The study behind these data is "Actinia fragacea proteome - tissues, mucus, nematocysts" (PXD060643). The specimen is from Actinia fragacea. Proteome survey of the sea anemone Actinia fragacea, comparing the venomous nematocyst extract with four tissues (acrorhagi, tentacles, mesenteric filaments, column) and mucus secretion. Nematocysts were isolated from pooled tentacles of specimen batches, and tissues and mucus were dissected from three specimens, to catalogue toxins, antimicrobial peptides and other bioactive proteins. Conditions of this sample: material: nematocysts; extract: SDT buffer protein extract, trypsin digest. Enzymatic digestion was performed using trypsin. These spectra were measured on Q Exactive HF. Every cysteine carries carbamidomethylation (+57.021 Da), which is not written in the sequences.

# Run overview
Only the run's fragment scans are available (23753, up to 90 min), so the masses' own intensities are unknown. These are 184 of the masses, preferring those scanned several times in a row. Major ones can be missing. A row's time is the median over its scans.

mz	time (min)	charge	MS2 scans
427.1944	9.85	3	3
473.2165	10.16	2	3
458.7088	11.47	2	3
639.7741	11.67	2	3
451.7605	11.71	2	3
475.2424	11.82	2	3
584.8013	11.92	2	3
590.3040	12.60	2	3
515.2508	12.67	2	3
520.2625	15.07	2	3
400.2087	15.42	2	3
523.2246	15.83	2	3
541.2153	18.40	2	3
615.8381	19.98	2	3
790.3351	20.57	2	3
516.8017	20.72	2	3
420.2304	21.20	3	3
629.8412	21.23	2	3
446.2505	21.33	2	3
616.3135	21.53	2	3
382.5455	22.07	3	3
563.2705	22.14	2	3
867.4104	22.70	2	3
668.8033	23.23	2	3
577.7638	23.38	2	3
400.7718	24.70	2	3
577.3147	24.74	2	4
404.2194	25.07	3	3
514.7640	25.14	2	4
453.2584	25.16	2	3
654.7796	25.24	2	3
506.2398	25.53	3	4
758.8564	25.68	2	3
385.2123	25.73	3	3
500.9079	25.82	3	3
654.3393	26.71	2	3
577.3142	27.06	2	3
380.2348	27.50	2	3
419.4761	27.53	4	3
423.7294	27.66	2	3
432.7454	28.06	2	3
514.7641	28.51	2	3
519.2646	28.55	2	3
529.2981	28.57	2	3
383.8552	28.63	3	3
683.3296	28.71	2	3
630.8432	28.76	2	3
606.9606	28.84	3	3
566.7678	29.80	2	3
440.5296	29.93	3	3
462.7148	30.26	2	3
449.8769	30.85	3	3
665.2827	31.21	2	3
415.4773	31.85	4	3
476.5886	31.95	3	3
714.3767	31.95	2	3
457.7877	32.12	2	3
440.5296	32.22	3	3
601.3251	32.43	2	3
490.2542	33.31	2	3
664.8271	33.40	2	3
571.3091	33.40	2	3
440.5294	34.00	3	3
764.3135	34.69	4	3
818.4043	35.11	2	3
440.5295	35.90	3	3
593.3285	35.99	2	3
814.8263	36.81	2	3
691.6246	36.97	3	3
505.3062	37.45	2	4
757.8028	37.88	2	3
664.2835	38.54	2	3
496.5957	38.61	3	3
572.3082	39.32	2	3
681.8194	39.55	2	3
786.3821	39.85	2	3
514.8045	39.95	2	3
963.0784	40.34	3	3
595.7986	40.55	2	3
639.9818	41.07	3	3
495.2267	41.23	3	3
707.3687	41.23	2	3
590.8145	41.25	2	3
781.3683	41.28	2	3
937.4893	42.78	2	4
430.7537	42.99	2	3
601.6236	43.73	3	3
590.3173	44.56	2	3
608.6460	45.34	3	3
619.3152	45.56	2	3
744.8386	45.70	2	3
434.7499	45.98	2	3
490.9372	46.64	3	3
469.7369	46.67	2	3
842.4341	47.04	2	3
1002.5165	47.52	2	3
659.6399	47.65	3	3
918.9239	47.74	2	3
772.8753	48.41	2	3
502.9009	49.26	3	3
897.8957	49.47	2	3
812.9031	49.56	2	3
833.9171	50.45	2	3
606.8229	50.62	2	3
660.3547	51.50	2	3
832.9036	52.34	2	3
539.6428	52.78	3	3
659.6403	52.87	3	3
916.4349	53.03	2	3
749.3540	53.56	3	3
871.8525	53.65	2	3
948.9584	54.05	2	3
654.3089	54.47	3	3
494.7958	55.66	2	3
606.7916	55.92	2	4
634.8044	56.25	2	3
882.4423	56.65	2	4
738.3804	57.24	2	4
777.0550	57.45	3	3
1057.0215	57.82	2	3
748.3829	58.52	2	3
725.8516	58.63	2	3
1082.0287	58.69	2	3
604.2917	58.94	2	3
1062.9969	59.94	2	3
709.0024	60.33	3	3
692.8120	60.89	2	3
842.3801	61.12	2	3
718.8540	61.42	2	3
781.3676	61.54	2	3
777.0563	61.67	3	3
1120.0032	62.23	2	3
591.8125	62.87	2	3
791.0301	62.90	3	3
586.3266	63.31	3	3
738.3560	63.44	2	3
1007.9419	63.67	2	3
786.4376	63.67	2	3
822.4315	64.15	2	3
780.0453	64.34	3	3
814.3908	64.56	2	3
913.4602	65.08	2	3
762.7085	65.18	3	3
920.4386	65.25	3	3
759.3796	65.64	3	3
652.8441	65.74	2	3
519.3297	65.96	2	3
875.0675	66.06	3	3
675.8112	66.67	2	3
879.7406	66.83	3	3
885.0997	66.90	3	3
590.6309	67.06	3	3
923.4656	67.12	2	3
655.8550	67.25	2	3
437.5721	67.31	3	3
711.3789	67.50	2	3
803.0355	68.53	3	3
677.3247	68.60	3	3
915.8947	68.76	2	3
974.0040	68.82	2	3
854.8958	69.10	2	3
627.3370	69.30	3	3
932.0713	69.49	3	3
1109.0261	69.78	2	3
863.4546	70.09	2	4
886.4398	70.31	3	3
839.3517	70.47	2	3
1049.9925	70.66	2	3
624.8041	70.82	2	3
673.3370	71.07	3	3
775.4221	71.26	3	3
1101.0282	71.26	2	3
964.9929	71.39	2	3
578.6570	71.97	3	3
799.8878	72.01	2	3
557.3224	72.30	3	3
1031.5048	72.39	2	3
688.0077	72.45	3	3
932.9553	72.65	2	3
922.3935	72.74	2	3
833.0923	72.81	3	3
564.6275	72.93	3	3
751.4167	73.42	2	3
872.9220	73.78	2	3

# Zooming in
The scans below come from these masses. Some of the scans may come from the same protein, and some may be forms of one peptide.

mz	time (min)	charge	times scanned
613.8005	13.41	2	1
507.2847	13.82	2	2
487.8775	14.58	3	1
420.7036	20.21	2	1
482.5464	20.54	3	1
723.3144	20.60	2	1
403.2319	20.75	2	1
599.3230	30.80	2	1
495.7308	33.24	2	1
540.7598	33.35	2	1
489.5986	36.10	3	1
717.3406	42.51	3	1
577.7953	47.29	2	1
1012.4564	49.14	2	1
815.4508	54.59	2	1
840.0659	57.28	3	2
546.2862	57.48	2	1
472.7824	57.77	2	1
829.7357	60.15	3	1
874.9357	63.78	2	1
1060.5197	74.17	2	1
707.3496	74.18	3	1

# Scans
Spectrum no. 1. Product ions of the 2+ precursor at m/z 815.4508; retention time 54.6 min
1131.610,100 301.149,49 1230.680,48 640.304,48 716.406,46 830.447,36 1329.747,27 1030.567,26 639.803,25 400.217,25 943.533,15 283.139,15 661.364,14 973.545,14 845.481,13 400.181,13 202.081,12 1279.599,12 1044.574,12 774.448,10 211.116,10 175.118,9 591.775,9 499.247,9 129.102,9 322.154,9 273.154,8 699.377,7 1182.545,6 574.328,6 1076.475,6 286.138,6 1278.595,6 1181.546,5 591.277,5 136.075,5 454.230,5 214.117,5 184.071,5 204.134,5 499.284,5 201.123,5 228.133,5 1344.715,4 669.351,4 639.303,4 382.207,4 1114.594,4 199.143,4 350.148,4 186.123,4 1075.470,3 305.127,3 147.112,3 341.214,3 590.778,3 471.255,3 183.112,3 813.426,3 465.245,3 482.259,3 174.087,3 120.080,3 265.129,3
Likeliest peptide: NSVVVTSINPPIYAR 0.99
Fragment matches:
ion	m/z
y1	175.118
y6	716.406
y7	830.447
y8	943.533
y9	1030.567
y10	1131.610
y11	1230.680
y12	1329.747
b2	202.081
b3	301.149
b4	400.217
b5	499.284
y6-NH3	699.377
y7-NH3	813.426
y10-NH3	1114.594
b2-H2O	184.071
b3-H2O	283.139
b4-H2O	382.207
b5-NH3	482.259
b7-H2O	669.351
a2	174.087
a3	273.154
VT-H2O internal	183.112
VV internal	199.143
VT internal	201.123
IN internal	228.133
PPIY internal	471.255
immonium Y	136.075

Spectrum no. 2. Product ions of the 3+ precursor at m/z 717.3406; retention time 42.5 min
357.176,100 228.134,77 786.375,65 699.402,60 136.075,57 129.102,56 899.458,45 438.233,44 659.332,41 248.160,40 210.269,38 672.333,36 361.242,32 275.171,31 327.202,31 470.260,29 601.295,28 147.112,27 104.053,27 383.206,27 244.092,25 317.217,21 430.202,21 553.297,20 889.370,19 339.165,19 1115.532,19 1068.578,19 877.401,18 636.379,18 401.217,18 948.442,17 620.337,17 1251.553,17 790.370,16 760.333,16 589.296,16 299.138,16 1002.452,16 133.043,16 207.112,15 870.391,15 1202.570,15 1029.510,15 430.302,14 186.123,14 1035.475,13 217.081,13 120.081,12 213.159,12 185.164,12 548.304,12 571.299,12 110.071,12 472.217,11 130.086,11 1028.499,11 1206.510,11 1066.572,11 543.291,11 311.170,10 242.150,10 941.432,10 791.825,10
Likeliest peptide: KISDSQMSASSELNAYYGAK 0.99
Fragment matches:
ion	m/z
y1	147.112
y3	275.171
y4	438.233
y5	601.295
y6	672.333
y7	786.375
y8	899.458
y9	1028.499
y10	1115.532
y11	1202.570
b6	659.332
b7	790.370
b8	877.401
b9	948.442
b10	1035.475
b12	1251.553
b19++	1002.452
y1-H2O	129.102
y1-NH3	130.086
b8-H2O++	430.202
ELN-H2O internal	339.165
ELN internal	357.176
immonium M	104.053
immonium Y	136.075

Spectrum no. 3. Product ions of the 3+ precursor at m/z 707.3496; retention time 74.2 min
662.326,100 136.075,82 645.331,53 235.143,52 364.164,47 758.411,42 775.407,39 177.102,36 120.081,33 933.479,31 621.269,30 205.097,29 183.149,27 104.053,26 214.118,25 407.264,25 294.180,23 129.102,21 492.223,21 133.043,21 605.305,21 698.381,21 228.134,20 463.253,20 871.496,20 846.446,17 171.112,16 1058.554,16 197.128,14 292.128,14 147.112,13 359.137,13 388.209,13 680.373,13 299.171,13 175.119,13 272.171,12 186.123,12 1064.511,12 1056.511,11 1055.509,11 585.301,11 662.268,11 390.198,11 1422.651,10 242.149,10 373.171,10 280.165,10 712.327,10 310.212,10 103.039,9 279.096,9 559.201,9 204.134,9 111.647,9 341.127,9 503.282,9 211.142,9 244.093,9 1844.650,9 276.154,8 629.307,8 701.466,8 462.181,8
Likeliest peptide: GFSPPVIPTCMSALGLQCGK 0.99
Fragment matches:
ion	m/z
y1	147.112
y2	204.134
y3	364.164
y4	492.223
y5	605.305
y6	662.326
y7	775.407
y7++	388.209
y8	846.446
y9	933.479
y10	1064.511
y13	1422.651
b2	205.097
b3	292.128
b6	585.301
b7	698.381
b10	1056.511
y1-H2O	129.102
y2-H2O	186.123
b7-H2O	680.373
a2	177.102
LG internal	171.112
IP-CO internal	183.149
PV internal	197.128
IP internal	211.142
LQ internal	242.149
PPV internal	294.180
GLQ internal	299.171
PVI internal	310.212
PTC-H2O internal	341.127
PTC internal	359.137
PPVI internal	407.264
immonium M	104.053
immonium F	120.081
immonium C(cam)	133.043

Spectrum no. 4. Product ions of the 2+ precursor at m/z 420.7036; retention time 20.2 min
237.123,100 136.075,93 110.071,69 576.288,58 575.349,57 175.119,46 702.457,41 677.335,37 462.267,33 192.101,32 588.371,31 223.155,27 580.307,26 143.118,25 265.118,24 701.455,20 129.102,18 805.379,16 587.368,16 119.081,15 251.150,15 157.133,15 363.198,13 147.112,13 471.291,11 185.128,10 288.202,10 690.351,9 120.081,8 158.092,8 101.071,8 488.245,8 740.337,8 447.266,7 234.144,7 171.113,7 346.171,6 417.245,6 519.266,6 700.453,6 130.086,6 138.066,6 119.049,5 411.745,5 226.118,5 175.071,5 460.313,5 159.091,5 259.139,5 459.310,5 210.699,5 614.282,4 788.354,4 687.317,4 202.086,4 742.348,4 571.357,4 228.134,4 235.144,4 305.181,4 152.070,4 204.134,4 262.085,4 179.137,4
Likeliest peptide: YTGGWTR 0.95
Fragment matches:
ion	m/z
y1	175.119
y4	519.266
y5	576.288
y6	677.335
b2	265.118
y1-NH3	158.092
y2-NH3	259.139
a2	237.123
immonium Y	136.075
immonium W	159.091

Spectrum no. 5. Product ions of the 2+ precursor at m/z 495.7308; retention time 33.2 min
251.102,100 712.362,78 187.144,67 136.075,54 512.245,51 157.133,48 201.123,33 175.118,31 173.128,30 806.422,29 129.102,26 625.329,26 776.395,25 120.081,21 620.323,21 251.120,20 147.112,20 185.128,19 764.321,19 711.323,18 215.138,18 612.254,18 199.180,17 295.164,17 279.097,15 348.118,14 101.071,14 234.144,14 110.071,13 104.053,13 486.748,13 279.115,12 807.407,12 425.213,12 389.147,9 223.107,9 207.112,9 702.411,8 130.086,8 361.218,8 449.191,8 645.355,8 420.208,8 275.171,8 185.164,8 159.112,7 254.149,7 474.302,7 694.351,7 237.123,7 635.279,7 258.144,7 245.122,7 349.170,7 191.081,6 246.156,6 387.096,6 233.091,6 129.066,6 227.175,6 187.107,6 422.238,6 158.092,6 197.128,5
Likeliest peptide: DYSLSYSR 0.99
Fragment matches:
ion	m/z
y1	175.118
y3	425.213
y4	512.245
y5	625.329
y6	712.362
b2	279.097
y1-NH3	158.092
y2-NH3	245.122
y6-H2O	694.351
b3-H2O	348.118
a2	251.102
immonium Y	136.075

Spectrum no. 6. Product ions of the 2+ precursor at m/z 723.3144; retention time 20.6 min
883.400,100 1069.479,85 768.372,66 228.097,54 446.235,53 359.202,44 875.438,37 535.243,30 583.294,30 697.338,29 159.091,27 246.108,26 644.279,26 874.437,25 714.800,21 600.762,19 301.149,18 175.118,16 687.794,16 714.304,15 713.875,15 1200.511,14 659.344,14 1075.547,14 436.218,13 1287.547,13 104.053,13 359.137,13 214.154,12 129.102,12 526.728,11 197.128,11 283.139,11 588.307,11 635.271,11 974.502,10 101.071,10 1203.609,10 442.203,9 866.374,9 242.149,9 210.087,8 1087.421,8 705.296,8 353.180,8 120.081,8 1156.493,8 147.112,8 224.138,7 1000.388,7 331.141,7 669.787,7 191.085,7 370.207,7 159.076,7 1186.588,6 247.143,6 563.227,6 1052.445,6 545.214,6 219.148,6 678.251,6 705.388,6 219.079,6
Likeliest peptide: ASSMWDANHSPSR 0.99
Fragment matches:
ion	m/z
y1	175.118
y3	359.202
y4	446.235
y5	583.294
y6	697.338
y7	768.372
y8	883.400
y8++	442.203
y9	1069.479
y9++	535.243
y10	1200.511
y10++	600.762
y11	1287.547
y11++	644.279
y12++	687.794
b2	159.076
b3	246.108
b5	563.227
b6	678.251
b9	1000.388
b10	1087.421
y8-NH3	866.374
y9-NH3	1052.445
y9-NH3++	526.728
y11-H2O++	635.271
b3-H2O	228.097
b4-H2O	359.137
b5-H2O	545.214
precursor-H2O++	714.304
precursor-NH3++	714.800
SM-CO internal	191.085
SM internal	219.079
immonium M	104.053
immonium W	159.091

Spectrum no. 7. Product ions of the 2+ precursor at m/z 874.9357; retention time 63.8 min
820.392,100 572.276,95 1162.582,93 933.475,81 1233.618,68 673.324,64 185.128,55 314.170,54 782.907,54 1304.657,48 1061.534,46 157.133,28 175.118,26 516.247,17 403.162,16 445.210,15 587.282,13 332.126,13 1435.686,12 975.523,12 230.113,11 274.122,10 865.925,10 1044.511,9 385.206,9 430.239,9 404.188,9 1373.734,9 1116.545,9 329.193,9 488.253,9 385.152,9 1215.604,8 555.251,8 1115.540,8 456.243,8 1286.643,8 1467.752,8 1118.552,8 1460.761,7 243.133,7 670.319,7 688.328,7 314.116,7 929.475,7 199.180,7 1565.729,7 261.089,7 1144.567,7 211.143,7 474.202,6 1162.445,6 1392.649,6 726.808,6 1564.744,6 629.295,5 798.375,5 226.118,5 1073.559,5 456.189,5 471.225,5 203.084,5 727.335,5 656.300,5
Likeliest peptide: ALEMAATQLFTPAGGDR 0.99
Fragment matches:
ion	m/z
y1	175.118
y4	404.188
y6	572.276
y7	673.324
y8	820.392
y9	933.475
y10	1061.534
y11	1162.582
y12	1233.618
y13	1304.657
y14	1435.686
y15	1564.744
b2	185.128
b3	314.170
b4	445.210
b5	516.247
b6	587.282
b7	688.328
b9	929.475
y6-NH3	555.251
y7-NH3	656.300
y10-NH3	1044.511
y11-H2O	1144.567
y12-H2O	1215.604
y13-H2O	1286.643
b7-H2O	670.319
b8-H2O	798.375
a2	157.133
a5	488.253
precursor-H2O++	865.925
MA internal	203.084
PAG internal	226.118
TQ internal	230.113
LE internal	243.133
EM internal	261.089
MAA internal	274.122
EMA-H2O internal	314.116
EMA internal	332.126
EMAA internal	403.162

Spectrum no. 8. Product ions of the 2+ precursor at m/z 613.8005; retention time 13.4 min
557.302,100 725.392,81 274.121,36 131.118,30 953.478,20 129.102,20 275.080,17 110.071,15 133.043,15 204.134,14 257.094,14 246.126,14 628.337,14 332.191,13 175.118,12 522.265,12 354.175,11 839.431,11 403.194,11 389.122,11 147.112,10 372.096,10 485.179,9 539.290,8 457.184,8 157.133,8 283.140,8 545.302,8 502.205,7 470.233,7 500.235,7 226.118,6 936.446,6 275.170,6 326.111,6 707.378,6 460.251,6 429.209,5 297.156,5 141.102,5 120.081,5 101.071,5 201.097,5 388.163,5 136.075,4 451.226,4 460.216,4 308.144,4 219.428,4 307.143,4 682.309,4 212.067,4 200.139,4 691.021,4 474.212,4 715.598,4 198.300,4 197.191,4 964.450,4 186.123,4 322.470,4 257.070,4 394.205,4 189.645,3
Likeliest peptide: LCNNPAPQGAGK 0.99
Fragment matches:
ion	m/z
y1	147.112
y2	204.134
y3	275.170
y4	332.191
y5	460.251
y6	557.302
y7	628.337
y8	725.392
y9	839.431
y10	953.478
b2	274.121
b3	388.163
b4	502.205
y1-H2O	129.102
y2-H2O	186.123
y10-NH3	936.446
b4-NH3	485.179
a2	246.126
a4	474.212
PQ internal	226.118
CN internal	275.080
NPA internal	283.140
APQ internal	297.156
APQG internal	354.175
CNN internal	389.122
PAPQ internal	394.205
PAPQG internal	451.226
PAPQGA internal	522.265
immonium Q	101.071
immonium C(cam)	133.043

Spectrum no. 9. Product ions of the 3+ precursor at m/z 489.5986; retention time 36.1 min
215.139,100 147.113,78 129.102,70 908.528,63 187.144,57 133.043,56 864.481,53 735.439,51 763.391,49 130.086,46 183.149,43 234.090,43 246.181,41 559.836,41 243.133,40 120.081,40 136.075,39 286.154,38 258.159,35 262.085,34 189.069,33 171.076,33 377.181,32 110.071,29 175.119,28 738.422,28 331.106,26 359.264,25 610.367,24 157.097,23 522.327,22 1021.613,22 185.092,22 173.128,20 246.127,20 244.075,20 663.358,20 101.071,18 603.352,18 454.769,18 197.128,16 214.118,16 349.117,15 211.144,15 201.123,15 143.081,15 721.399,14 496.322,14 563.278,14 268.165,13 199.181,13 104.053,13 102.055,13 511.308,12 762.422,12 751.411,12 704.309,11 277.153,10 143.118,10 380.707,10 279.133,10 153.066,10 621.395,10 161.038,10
Likeliest peptide: CTSPLGLQNHLVK 0.99
Fragment matches:
ion	m/z
y1	147.113
y2	246.181
y3	359.264
y4	496.322
y5	610.367
y6	738.422
y8	908.528
y8++	454.769
y9	1021.613
y9++	511.308
y10++	559.836
y11++	603.352
b2	262.085
b3	349.117
y1-H2O	129.102
y1-NH3	130.086
y6-NH3	721.399
b2-H2O	244.075
b3-H2O	331.106
a1	133.043
a2	234.090
PLG internal	268.165
immonium Q	101.071
immonium H	110.071
Another precursor seems to contribute: IENVYIVK/2 at m/z 489.29, with b2 243.133, y4 522.327, y5 621.395, y6 735.439, y7 864.481

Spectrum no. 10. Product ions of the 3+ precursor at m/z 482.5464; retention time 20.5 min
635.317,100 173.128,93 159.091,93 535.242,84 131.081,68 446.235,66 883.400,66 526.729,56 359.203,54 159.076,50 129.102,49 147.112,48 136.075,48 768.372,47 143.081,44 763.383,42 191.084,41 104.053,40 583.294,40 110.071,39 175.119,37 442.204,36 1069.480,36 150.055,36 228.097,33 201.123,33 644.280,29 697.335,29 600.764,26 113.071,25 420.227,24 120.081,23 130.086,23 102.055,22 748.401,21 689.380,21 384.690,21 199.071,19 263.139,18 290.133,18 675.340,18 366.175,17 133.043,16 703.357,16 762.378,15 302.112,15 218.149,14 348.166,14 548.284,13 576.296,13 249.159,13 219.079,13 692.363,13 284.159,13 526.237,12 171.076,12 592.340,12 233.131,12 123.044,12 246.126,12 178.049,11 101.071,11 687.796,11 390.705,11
Same neutral mass as scan 6, at another charge and at about the same time. The peaks in common include that scan's y7, y8, y8++, y9, y9++, y10++, y11++ and y12++.
Likeliest peptide: ASSMWDANHSPSR 0.99
Fragment matches:
ion	m/z
y1	175.119
y3	359.203
y4	446.235
y5	583.294
y6	697.335
y7	768.372
y7++	384.690
y8	883.400
y8++	442.204
y9	1069.480
y9++	535.242
y10++	600.764
y11++	644.280
y12++	687.796
b2	159.076
y9-H2O++	526.237
y9-NH3++	526.729
b3-H2O	228.097
a2	131.081
SM-CO internal	191.084
SM internal	219.079
WD internal	302.112
immonium M	104.053
immonium H	110.071
immonium W	159.091

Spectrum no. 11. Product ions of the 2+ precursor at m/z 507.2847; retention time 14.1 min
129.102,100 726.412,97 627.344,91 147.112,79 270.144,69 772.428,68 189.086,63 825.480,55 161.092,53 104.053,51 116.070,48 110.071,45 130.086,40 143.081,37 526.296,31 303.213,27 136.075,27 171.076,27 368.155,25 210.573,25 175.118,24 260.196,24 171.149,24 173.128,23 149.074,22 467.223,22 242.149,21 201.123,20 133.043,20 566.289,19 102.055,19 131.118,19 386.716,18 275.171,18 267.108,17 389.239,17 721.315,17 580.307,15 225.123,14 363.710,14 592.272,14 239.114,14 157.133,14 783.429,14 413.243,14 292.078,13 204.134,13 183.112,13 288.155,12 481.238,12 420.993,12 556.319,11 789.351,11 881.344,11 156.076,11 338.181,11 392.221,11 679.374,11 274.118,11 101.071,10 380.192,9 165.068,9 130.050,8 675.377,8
Likeliest peptide: STVVTHELK 0.99
Fragment matches:
ion	m/z
y1	147.112
y2	260.196
y3	389.239
y4	526.296
y5	627.344
y6	726.412
y6++	363.710
y7	825.480
y7++	413.243
b2	189.086
b3	288.155
y1-H2O	129.102
y1-NH3	130.086
b2-H2O	171.076
b3-H2O	270.144
a2	161.092
TV-CO internal	173.128
TV-H2O internal	183.112
TV internal	201.123
TH internal	239.114
HE internal	267.108
VTH internal	338.181
THE internal	368.155
HEL internal	380.192
VTHE internal	467.223
THEL internal	481.238
immonium E	102.055
immonium H	110.071

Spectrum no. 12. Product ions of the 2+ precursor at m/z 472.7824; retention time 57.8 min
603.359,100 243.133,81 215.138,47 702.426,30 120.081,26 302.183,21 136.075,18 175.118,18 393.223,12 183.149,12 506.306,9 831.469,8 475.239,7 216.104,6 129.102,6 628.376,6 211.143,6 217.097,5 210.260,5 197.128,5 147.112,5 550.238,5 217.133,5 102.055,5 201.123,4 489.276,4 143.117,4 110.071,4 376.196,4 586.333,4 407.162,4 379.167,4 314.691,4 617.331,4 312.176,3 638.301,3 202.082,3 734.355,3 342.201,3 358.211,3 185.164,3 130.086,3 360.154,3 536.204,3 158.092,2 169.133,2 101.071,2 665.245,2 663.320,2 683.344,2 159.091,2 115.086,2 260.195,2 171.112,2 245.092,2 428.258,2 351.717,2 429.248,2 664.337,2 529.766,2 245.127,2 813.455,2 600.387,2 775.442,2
Likeliest peptide: LEVPIFAR 0.99
Fragment matches:
ion	m/z
y1	175.118
y3	393.223
y4	506.306
y5	603.359
y5++	302.183
y6	702.426
y6++	351.717
y7	831.469
b2	243.133
b3	342.201
y1-NH3	158.092
y3-NH3	376.196
y4-NH3	489.276
y5-NH3	586.333
y7-H2O	813.455
a2	215.138
VP-CO internal	169.133
PI-CO internal	183.149
VP internal	197.128
PI internal	211.143
PIF internal	358.211
PIFA internal	429.248
immonium E	102.055
immonium F	120.081

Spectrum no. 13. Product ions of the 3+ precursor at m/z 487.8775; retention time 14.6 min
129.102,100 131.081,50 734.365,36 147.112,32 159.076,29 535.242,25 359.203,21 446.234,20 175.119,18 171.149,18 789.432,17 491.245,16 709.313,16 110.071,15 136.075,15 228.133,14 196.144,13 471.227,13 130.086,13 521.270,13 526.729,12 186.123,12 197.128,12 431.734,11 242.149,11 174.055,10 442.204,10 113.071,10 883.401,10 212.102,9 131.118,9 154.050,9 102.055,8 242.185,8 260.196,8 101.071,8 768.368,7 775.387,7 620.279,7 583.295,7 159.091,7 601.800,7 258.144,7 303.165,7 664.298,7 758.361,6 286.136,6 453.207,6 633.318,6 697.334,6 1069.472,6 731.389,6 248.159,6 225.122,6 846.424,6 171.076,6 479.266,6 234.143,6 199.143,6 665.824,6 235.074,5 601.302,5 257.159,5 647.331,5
Compared with scan 10, the neutral mass is about 15.99 Da heavier. The peaks in common include scan 10's y4, y5, y6, y7, y8, y8++, y9 and y9++.
Likeliest peptide: ASSM(ox)WDANHSPSR 0.99
Fragment matches:
ion	m/z
y1	175.119
y3	359.203
y4	446.234
y5	583.295
y6	697.334
y7	768.368
y8	883.401
y8++	442.204
y9	1069.472
y9++	535.242
b2	159.076
y9-NH3++	526.729
a2	131.081
immonium H	110.071
immonium W	159.091

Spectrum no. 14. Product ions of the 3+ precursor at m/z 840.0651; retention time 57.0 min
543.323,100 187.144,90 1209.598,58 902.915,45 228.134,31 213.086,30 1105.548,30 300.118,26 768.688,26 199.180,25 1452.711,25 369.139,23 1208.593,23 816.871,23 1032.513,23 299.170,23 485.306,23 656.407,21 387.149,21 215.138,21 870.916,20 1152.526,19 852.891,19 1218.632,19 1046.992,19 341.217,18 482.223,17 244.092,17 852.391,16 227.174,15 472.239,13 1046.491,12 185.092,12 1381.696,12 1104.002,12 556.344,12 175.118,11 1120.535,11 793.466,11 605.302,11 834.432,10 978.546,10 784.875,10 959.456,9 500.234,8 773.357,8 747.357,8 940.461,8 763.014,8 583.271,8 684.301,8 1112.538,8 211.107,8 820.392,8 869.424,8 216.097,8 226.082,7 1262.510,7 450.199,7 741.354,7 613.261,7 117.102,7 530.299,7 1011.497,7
Likeliest peptide: TIPDSSITASSM(ox)WNANHSP(ox)SRAR 0.35; or TIPDSSITASSM(ox)WNANH(ox)SPSRAR 0.15; or TIPDSSITASSM(ox)W(ox)NANHSPSRAR 0.10; or TIPDSSITASSMW(ox)NANHSP(ox)SRAR 0.10
Too few site-determining ions to place the modification firmly.
Fragment matches for the leading candidate:
ion	m/z
y1	175.118
y8	940.461
y9	1011.497
y13++	773.357
y14++	816.871
y15++	852.391
y16++	902.915
y17++	959.456
y19++	1046.491
y20++	1104.002
y21++	1152.526
y21+++	768.688
b2	215.138
y13-CH4SO++	741.354
y14-CH4SO++	784.875
y15-CH4SO++	820.392
y16-CH4SO++	870.916
y21-CH4SO++	1120.535
b6-H2O	583.271
a2	187.144
PDS internal	300.118
PDSS internal	387.149
PDSSI internal	500.234
y15++ iso1	852.891
y19++ iso1	1046.992

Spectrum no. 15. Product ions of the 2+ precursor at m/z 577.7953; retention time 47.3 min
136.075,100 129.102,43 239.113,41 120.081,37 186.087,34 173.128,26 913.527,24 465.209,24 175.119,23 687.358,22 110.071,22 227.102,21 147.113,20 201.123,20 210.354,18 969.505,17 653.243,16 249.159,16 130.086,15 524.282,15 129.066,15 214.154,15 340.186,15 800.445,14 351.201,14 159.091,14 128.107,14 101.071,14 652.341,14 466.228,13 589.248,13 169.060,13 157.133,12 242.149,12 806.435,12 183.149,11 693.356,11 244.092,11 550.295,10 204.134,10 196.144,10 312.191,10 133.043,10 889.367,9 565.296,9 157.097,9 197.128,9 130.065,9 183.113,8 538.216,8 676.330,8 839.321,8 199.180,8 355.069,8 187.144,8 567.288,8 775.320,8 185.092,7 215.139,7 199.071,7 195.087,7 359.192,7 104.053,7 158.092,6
Likeliest peptide: GQYLQVDFGK 0.99
Fragment matches:
ion	m/z
y1	147.113
y2	204.134
y3	351.201
y4	466.228
y5	565.296
y6	693.356
y7	806.435
y8	969.505
b2	186.087
y1-H2O	129.102
y1-NH3	130.086
y6-NH3	676.330
b2-NH3	169.060
a2	158.092
immonium Q	101.071
immonium F	120.081
immonium Y	136.075

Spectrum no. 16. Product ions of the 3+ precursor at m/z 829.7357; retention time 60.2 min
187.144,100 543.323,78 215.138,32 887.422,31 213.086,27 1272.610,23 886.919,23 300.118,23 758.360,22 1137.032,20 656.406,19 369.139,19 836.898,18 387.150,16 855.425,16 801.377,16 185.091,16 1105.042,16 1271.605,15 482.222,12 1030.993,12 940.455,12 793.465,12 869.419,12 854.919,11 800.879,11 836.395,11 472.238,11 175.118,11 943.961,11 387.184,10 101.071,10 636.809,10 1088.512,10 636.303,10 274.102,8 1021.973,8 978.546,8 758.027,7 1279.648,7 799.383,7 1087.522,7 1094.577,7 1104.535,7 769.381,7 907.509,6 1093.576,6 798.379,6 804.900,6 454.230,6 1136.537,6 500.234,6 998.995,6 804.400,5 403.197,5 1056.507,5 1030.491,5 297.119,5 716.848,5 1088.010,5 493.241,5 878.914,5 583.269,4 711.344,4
Likeliest peptide: TIPDSSITASSMWDANHSPSRAR 0.90
Fragment matches:
ion	m/z
y1	175.118
y14++	801.377
y15++	836.898
y16++	887.422
y17++	943.961
y19++	1030.993
y20++	1088.512
y21++	1137.032
y21+++	758.360
b2	215.138
y8-NH3++	454.230
y16-NH3++	878.914
y19-H2O++	1021.973
b6-H2O	583.269
a2	187.144

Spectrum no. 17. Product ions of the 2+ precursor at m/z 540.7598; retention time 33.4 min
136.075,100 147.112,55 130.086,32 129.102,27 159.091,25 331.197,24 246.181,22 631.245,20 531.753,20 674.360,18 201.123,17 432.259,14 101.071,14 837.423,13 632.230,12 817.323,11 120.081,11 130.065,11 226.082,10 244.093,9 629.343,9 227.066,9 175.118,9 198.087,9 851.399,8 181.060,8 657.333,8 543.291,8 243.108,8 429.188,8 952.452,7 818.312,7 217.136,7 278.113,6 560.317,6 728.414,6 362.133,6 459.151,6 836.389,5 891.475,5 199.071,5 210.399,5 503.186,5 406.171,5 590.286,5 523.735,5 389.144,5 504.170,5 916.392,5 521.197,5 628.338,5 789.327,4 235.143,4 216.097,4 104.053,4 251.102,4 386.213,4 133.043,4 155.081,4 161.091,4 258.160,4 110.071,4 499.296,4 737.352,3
Likeliest peptide: QDYNQWVK 0.99
Fragment matches:
ion	m/z
y1	147.112
y2	246.181
y3	432.259
y4	560.317
y5	674.360
y6	837.423
y7	952.452
b2	244.093
b4	521.197
y1-H2O	129.102
y1-NH3	130.086
y4-NH3	543.291
y5-NH3	657.333
b2-H2O	226.082
b2-NH3	227.066
b3-H2O	389.144
b4-H2O	503.186
b4-NH3	504.170
b5-H2O	631.245
b5-NH3	632.230
b6-H2O	817.323
b6-NH3	818.312
b7-H2O	916.392
a1	101.071
a2	216.097
precursor-H2O++	531.753
NQ internal	243.108
YN internal	278.113
YNQ internal	406.171
NQW internal	429.188
immonium Y	136.075
immonium W	159.091

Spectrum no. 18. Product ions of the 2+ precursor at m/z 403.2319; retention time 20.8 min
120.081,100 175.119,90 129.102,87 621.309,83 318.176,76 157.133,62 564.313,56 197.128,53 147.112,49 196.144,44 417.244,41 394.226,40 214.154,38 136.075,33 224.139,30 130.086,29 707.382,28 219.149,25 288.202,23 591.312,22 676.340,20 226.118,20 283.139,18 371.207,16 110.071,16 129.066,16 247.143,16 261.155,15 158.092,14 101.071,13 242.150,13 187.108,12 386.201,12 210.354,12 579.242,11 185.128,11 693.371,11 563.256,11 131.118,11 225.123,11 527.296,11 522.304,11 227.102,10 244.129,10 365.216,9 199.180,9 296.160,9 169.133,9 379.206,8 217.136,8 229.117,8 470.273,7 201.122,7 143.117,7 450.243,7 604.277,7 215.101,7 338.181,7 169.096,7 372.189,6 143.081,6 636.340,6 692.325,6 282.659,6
Likeliest peptide: QIFVGNK 0.99
Fragment matches:
ion	m/z
y1	147.112
y2	261.155
y3	318.176
y4	417.244
y5	564.313
y5++	282.659
b2	242.150
y1-H2O	129.102
y1-NH3	130.086
y2-NH3	244.129
b2-H2O	224.139
b2-NH3	225.123
b3-H2O	371.207
b3-NH3	372.189
b4-H2O	470.273
b5-H2O	527.296
a1	101.071
a2	214.154
precursor-H2O++	394.226
immonium F	120.081

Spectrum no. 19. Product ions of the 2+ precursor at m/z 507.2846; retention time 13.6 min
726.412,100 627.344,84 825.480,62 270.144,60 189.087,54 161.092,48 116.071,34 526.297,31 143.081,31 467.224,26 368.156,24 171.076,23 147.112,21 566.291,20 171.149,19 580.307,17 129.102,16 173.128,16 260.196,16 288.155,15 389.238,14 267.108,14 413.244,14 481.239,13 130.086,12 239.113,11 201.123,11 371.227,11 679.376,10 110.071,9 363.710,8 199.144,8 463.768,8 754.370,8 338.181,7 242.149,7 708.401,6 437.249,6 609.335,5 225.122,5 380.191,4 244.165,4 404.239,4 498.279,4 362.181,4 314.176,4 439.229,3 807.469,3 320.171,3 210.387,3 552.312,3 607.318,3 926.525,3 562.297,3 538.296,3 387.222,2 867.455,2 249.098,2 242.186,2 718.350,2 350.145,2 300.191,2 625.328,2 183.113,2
Same precursor as scan 11. Recurring here: that scan's y2, y3, y4, y5, y6, y6++, y7 and y7++.
Likeliest peptide: STVVTHELK 0.99
Fragment matches:
ion	m/z
y1	147.112
y2	260.196
y3	389.238
y4	526.297
y5	627.344
y5++	314.176
y6	726.412
y6++	363.710
y7	825.480
y7++	413.244
y8	926.525
y8++	463.768
b2	189.087
b3	288.155
b4	387.222
b6	625.328
b7	754.370
b8	867.455
y1-H2O	129.102
y1-NH3	130.086
y2-H2O	242.186
y3-H2O	371.227
y5-H2O	609.335
y6-H2O	708.401
y7-H2O	807.469
y7-H2O++	404.239
b2-H2O	171.076
b3-H2O	270.144
b6-H2O	607.318
a2	161.092
precursor-H2O++	498.279
VV-CO internal	171.149
TV-CO internal	173.128
TV-H2O internal	183.113
VV internal	199.144
TV internal	201.123
TH internal	239.113
HE-H2O internal	249.098
HE internal	267.108
TVV internal	300.191
VTH-H2O internal	320.171
VTH internal	338.181
THE-H2O internal	350.145
HEL-H2O internal	362.181
THE internal	368.156
HEL internal	380.191
VVTH internal	437.249
VTHE internal	467.224
THEL internal	481.239
immonium H	110.071

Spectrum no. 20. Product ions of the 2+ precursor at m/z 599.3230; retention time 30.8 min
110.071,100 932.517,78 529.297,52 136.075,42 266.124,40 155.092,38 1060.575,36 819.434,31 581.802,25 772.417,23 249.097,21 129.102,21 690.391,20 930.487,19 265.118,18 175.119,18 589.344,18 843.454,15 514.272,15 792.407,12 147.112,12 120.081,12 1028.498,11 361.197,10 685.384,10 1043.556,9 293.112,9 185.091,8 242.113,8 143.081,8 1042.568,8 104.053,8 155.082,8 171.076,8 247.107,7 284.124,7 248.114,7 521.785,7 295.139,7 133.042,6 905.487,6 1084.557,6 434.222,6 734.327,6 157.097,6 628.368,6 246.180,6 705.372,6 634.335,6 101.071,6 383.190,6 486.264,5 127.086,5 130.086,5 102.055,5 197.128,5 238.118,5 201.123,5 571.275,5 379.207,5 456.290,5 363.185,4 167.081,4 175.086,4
Likeliest peptide: HQLETPFVAR 0.99
Fragment matches:
ion	m/z
y1	175.119
y5	589.344
y6	690.391
y7	819.434
y8	932.517
y9	1060.575
b2	266.124
b3	379.207
y9-H2O	1042.568
y9-NH3	1043.556
y9-H2O++	521.785
b2-H2O	248.114
b2-NH3	249.097
b3-H2O	361.197
immonium Q	101.071
immonium E	102.055
immonium H	110.071
immonium F	120.081
Another precursor seems to contribute: EYLSATVASEK/2 at m/z 599.30, with y1 147.112, b2 293.112, y3 363.185, y4 434.222, y6 634.335, y7 705.372, y8 792.407, y9 905.487

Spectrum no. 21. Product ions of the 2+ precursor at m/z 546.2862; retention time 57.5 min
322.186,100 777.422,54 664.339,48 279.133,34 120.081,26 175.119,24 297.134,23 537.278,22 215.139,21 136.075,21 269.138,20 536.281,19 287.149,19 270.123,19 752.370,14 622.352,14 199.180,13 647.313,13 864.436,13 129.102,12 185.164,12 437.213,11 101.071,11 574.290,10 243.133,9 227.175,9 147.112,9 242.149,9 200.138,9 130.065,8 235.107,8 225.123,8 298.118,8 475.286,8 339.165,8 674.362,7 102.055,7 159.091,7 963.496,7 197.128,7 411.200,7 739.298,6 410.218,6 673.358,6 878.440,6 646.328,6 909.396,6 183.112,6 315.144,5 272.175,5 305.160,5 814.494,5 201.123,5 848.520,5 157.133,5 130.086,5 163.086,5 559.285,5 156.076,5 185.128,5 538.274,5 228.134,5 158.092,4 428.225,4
Likeliest peptide: QWLQVDFR 0.99
Fragment matches:
ion	m/z
y1	175.119
y2	322.186
y3	437.213
y4	536.281
y5	664.339
y6	777.422
y7	963.496
b2	315.144
b3	428.225
y1-NH3	158.092
y2-NH3	305.160
y5-H2O	646.328
y5-NH3	647.313
b2-H2O	297.134
b2-NH3	298.118
b3-H2O	410.218
b3-NH3	411.200
b4-H2O	538.274
b6-H2O	752.370
a1	101.071
a2	287.149
precursor-H2O++	537.278
QV-CO internal	200.138
QV internal	228.134
LQ internal	242.149
immonium F	120.081
immonium W	159.091

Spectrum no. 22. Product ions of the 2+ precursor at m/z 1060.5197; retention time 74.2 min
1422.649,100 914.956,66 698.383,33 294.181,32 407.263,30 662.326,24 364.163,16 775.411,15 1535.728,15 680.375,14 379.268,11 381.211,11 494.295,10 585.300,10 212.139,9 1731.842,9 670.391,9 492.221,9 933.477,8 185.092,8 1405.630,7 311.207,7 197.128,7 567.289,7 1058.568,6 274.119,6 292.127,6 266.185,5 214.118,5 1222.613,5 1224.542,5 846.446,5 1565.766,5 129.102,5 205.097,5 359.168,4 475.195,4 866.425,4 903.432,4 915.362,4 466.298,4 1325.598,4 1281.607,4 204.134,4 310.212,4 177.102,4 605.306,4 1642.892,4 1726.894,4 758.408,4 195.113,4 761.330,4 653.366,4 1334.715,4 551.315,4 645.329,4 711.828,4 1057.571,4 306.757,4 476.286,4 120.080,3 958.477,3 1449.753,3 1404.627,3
The same neutral mass as scan 3, in a different charge state and at about the same time. Recurring here: that scan's y3, y4, y5, y6, y7, y8, y9 and y13.
Likeliest peptide: GFSPPVIPTCMSALGLQCGK 0.99
Fragment matches:
ion	m/z
y2	204.134
y3	364.163
y4	492.221
y5	605.306
y6	662.326
y7	775.411
y8	846.446
y9	933.477
y11	1224.542
y12	1325.598
y13	1422.649
y13++	711.828
y14	1535.728
y16	1731.842
y16++	866.425
y17++	914.956
y18++	958.477
b2	205.097
b3	292.127
b6	585.300
b7	698.383
y1-H2O	129.102
y4-NH3	475.195
y13-H2O	1404.627
y13-NH3	1405.630
b3-H2O	274.119
b6-H2O	567.289
b7-H2O	680.375
a2	177.102
a7	670.391
SP internal	185.092
PP internal	195.113
PV internal	197.128
PPV internal	294.181
PVI internal	310.212
SPPV internal	381.211
PPVI internal	407.263
immonium F	120.080

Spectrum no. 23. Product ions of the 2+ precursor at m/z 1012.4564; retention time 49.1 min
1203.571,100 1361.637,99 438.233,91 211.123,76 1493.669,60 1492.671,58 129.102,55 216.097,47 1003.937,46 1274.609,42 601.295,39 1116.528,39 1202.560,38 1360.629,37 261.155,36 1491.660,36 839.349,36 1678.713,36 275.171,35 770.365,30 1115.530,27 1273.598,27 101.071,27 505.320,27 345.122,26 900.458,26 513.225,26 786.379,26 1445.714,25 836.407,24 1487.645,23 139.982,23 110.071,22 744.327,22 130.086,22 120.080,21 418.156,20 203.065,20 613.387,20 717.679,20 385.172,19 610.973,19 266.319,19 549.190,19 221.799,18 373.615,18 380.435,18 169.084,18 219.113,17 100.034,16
Likeliest peptide: ISDSQMSASSELNAYYGAK via the M+2 peak 0.95
Fragment matches:
ion	m/z
y3	275.171
y4	438.233
y5	601.295
y7	786.379
y10	1115.530
y11	1202.560
y12	1273.598
y13	1360.629
y14	1491.660
y1-H2O	129.102
y1-NH3	130.086
b4-H2O	385.172
b5-H2O	513.225
SDSQ internal	418.156
immonium Q	101.071
y10 iso1	1116.528
y11 iso1	1203.571
y12 iso1	1274.609
y13 iso1	1361.637
y14 iso1	1492.671
y14 iso2	1493.669

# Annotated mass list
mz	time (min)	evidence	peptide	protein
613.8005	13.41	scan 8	LCNNPAPQGAGK	Uncharacterized protein LOC116298543 (A0A6P8ICS9)
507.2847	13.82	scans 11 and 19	STVVTHELK	a variant or close relative of Uncharacterized protein LOC116298543 (A0A6P8ICS9)
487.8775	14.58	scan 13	ASSM(ox)WDANHSPSR	Uncharacterized protein LOC116298543 (A0A6P8ICS9) (or a close relative)
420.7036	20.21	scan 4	YTGGWTR	Uncharacterized protein LOC116298543 (A0A6P8ICS9)
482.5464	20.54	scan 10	ASSMWDANHSPSR	Uncharacterized protein LOC116298543 (A0A6P8ICS9) (or a close relative)
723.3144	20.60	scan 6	ASSMWDANHSPSR	Uncharacterized protein LOC116298543 (A0A6P8ICS9) (or a close relative)
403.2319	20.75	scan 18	QIFVGNK	Uncharacterized protein LOC116298543 (A0A6P8ICS9)
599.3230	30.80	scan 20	HQLETPFVAR	Uncharacterized protein LOC116298543 (A0A6P8ICS9)
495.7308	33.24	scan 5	DYSLSYSR	Uncharacterized protein LOC116298543 (A0A6P8ICS9)
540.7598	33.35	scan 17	QDYNQWVK	Uncharacterized protein LOC116298543 (A0A6P8ICS9)
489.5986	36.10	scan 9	CTSPLGLQNHLVK	Uncharacterized protein LOC116298543 (A0A6P8ICS9)
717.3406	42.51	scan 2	KISDSQMSASSELNAYYGAK	Uncharacterized protein LOC116298543 (A0A6P8ICS9)
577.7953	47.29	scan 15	GQYLQVDFGK	Uncharacterized protein LOC116298543 (A0A6P8ICS9)
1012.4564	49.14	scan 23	ISDSQMSASSELNAYYGAK via the M+2 peak	Uncharacterized protein LOC116298543 (A0A6P8ICS9)
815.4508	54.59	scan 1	NSVVVTSINPPIYAR	Uncharacterized protein LOC116298543 (A0A6P8ICS9)
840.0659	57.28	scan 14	TIPDSSITASSM(ox)WNANHSP(ox)SRAR (only a guess)	Uncharacterized protein LOC116298543 (A0A6P8ICS9), if the peptide is right
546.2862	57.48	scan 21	QWLQVDFR	a variant or close relative of Uncharacterized protein LOC116298543 (A0A6P8ICS9)
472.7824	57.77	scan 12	LEVPIFAR	Uncharacterized protein LOC116298543 (A0A6P8ICS9)
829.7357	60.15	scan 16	TIPDSSITASSMWDANHSPSRAR	Uncharacterized protein LOC116298543 (A0A6P8ICS9) (or a close relative)
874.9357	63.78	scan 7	ALEMAATQLFTPAGGDR	Uncharacterized protein LOC116298543 (A0A6P8ICS9)
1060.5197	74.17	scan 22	GFSPPVIPTCMSALGLQCGK	Uncharacterized protein LOC116298543 (A0A6P8ICS9)
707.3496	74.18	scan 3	GFSPPVIPTCMSALGLQCGK	Uncharacterized protein LOC116298543 (A0A6P8ICS9)

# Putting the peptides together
- Scans 1, 2, 3, 4, 5, 6, 7, 8, 9, 10, 11, 12, 13, 15, 16, 17, 18, 19, 20, 21, 22 and 23: 18 peptides of Uncharacterized protein LOC116298543 (LOC116298543, A0A6P8ICS9, Actinia tenebrosa) or of its close relatives. Scan 14 may belong here too.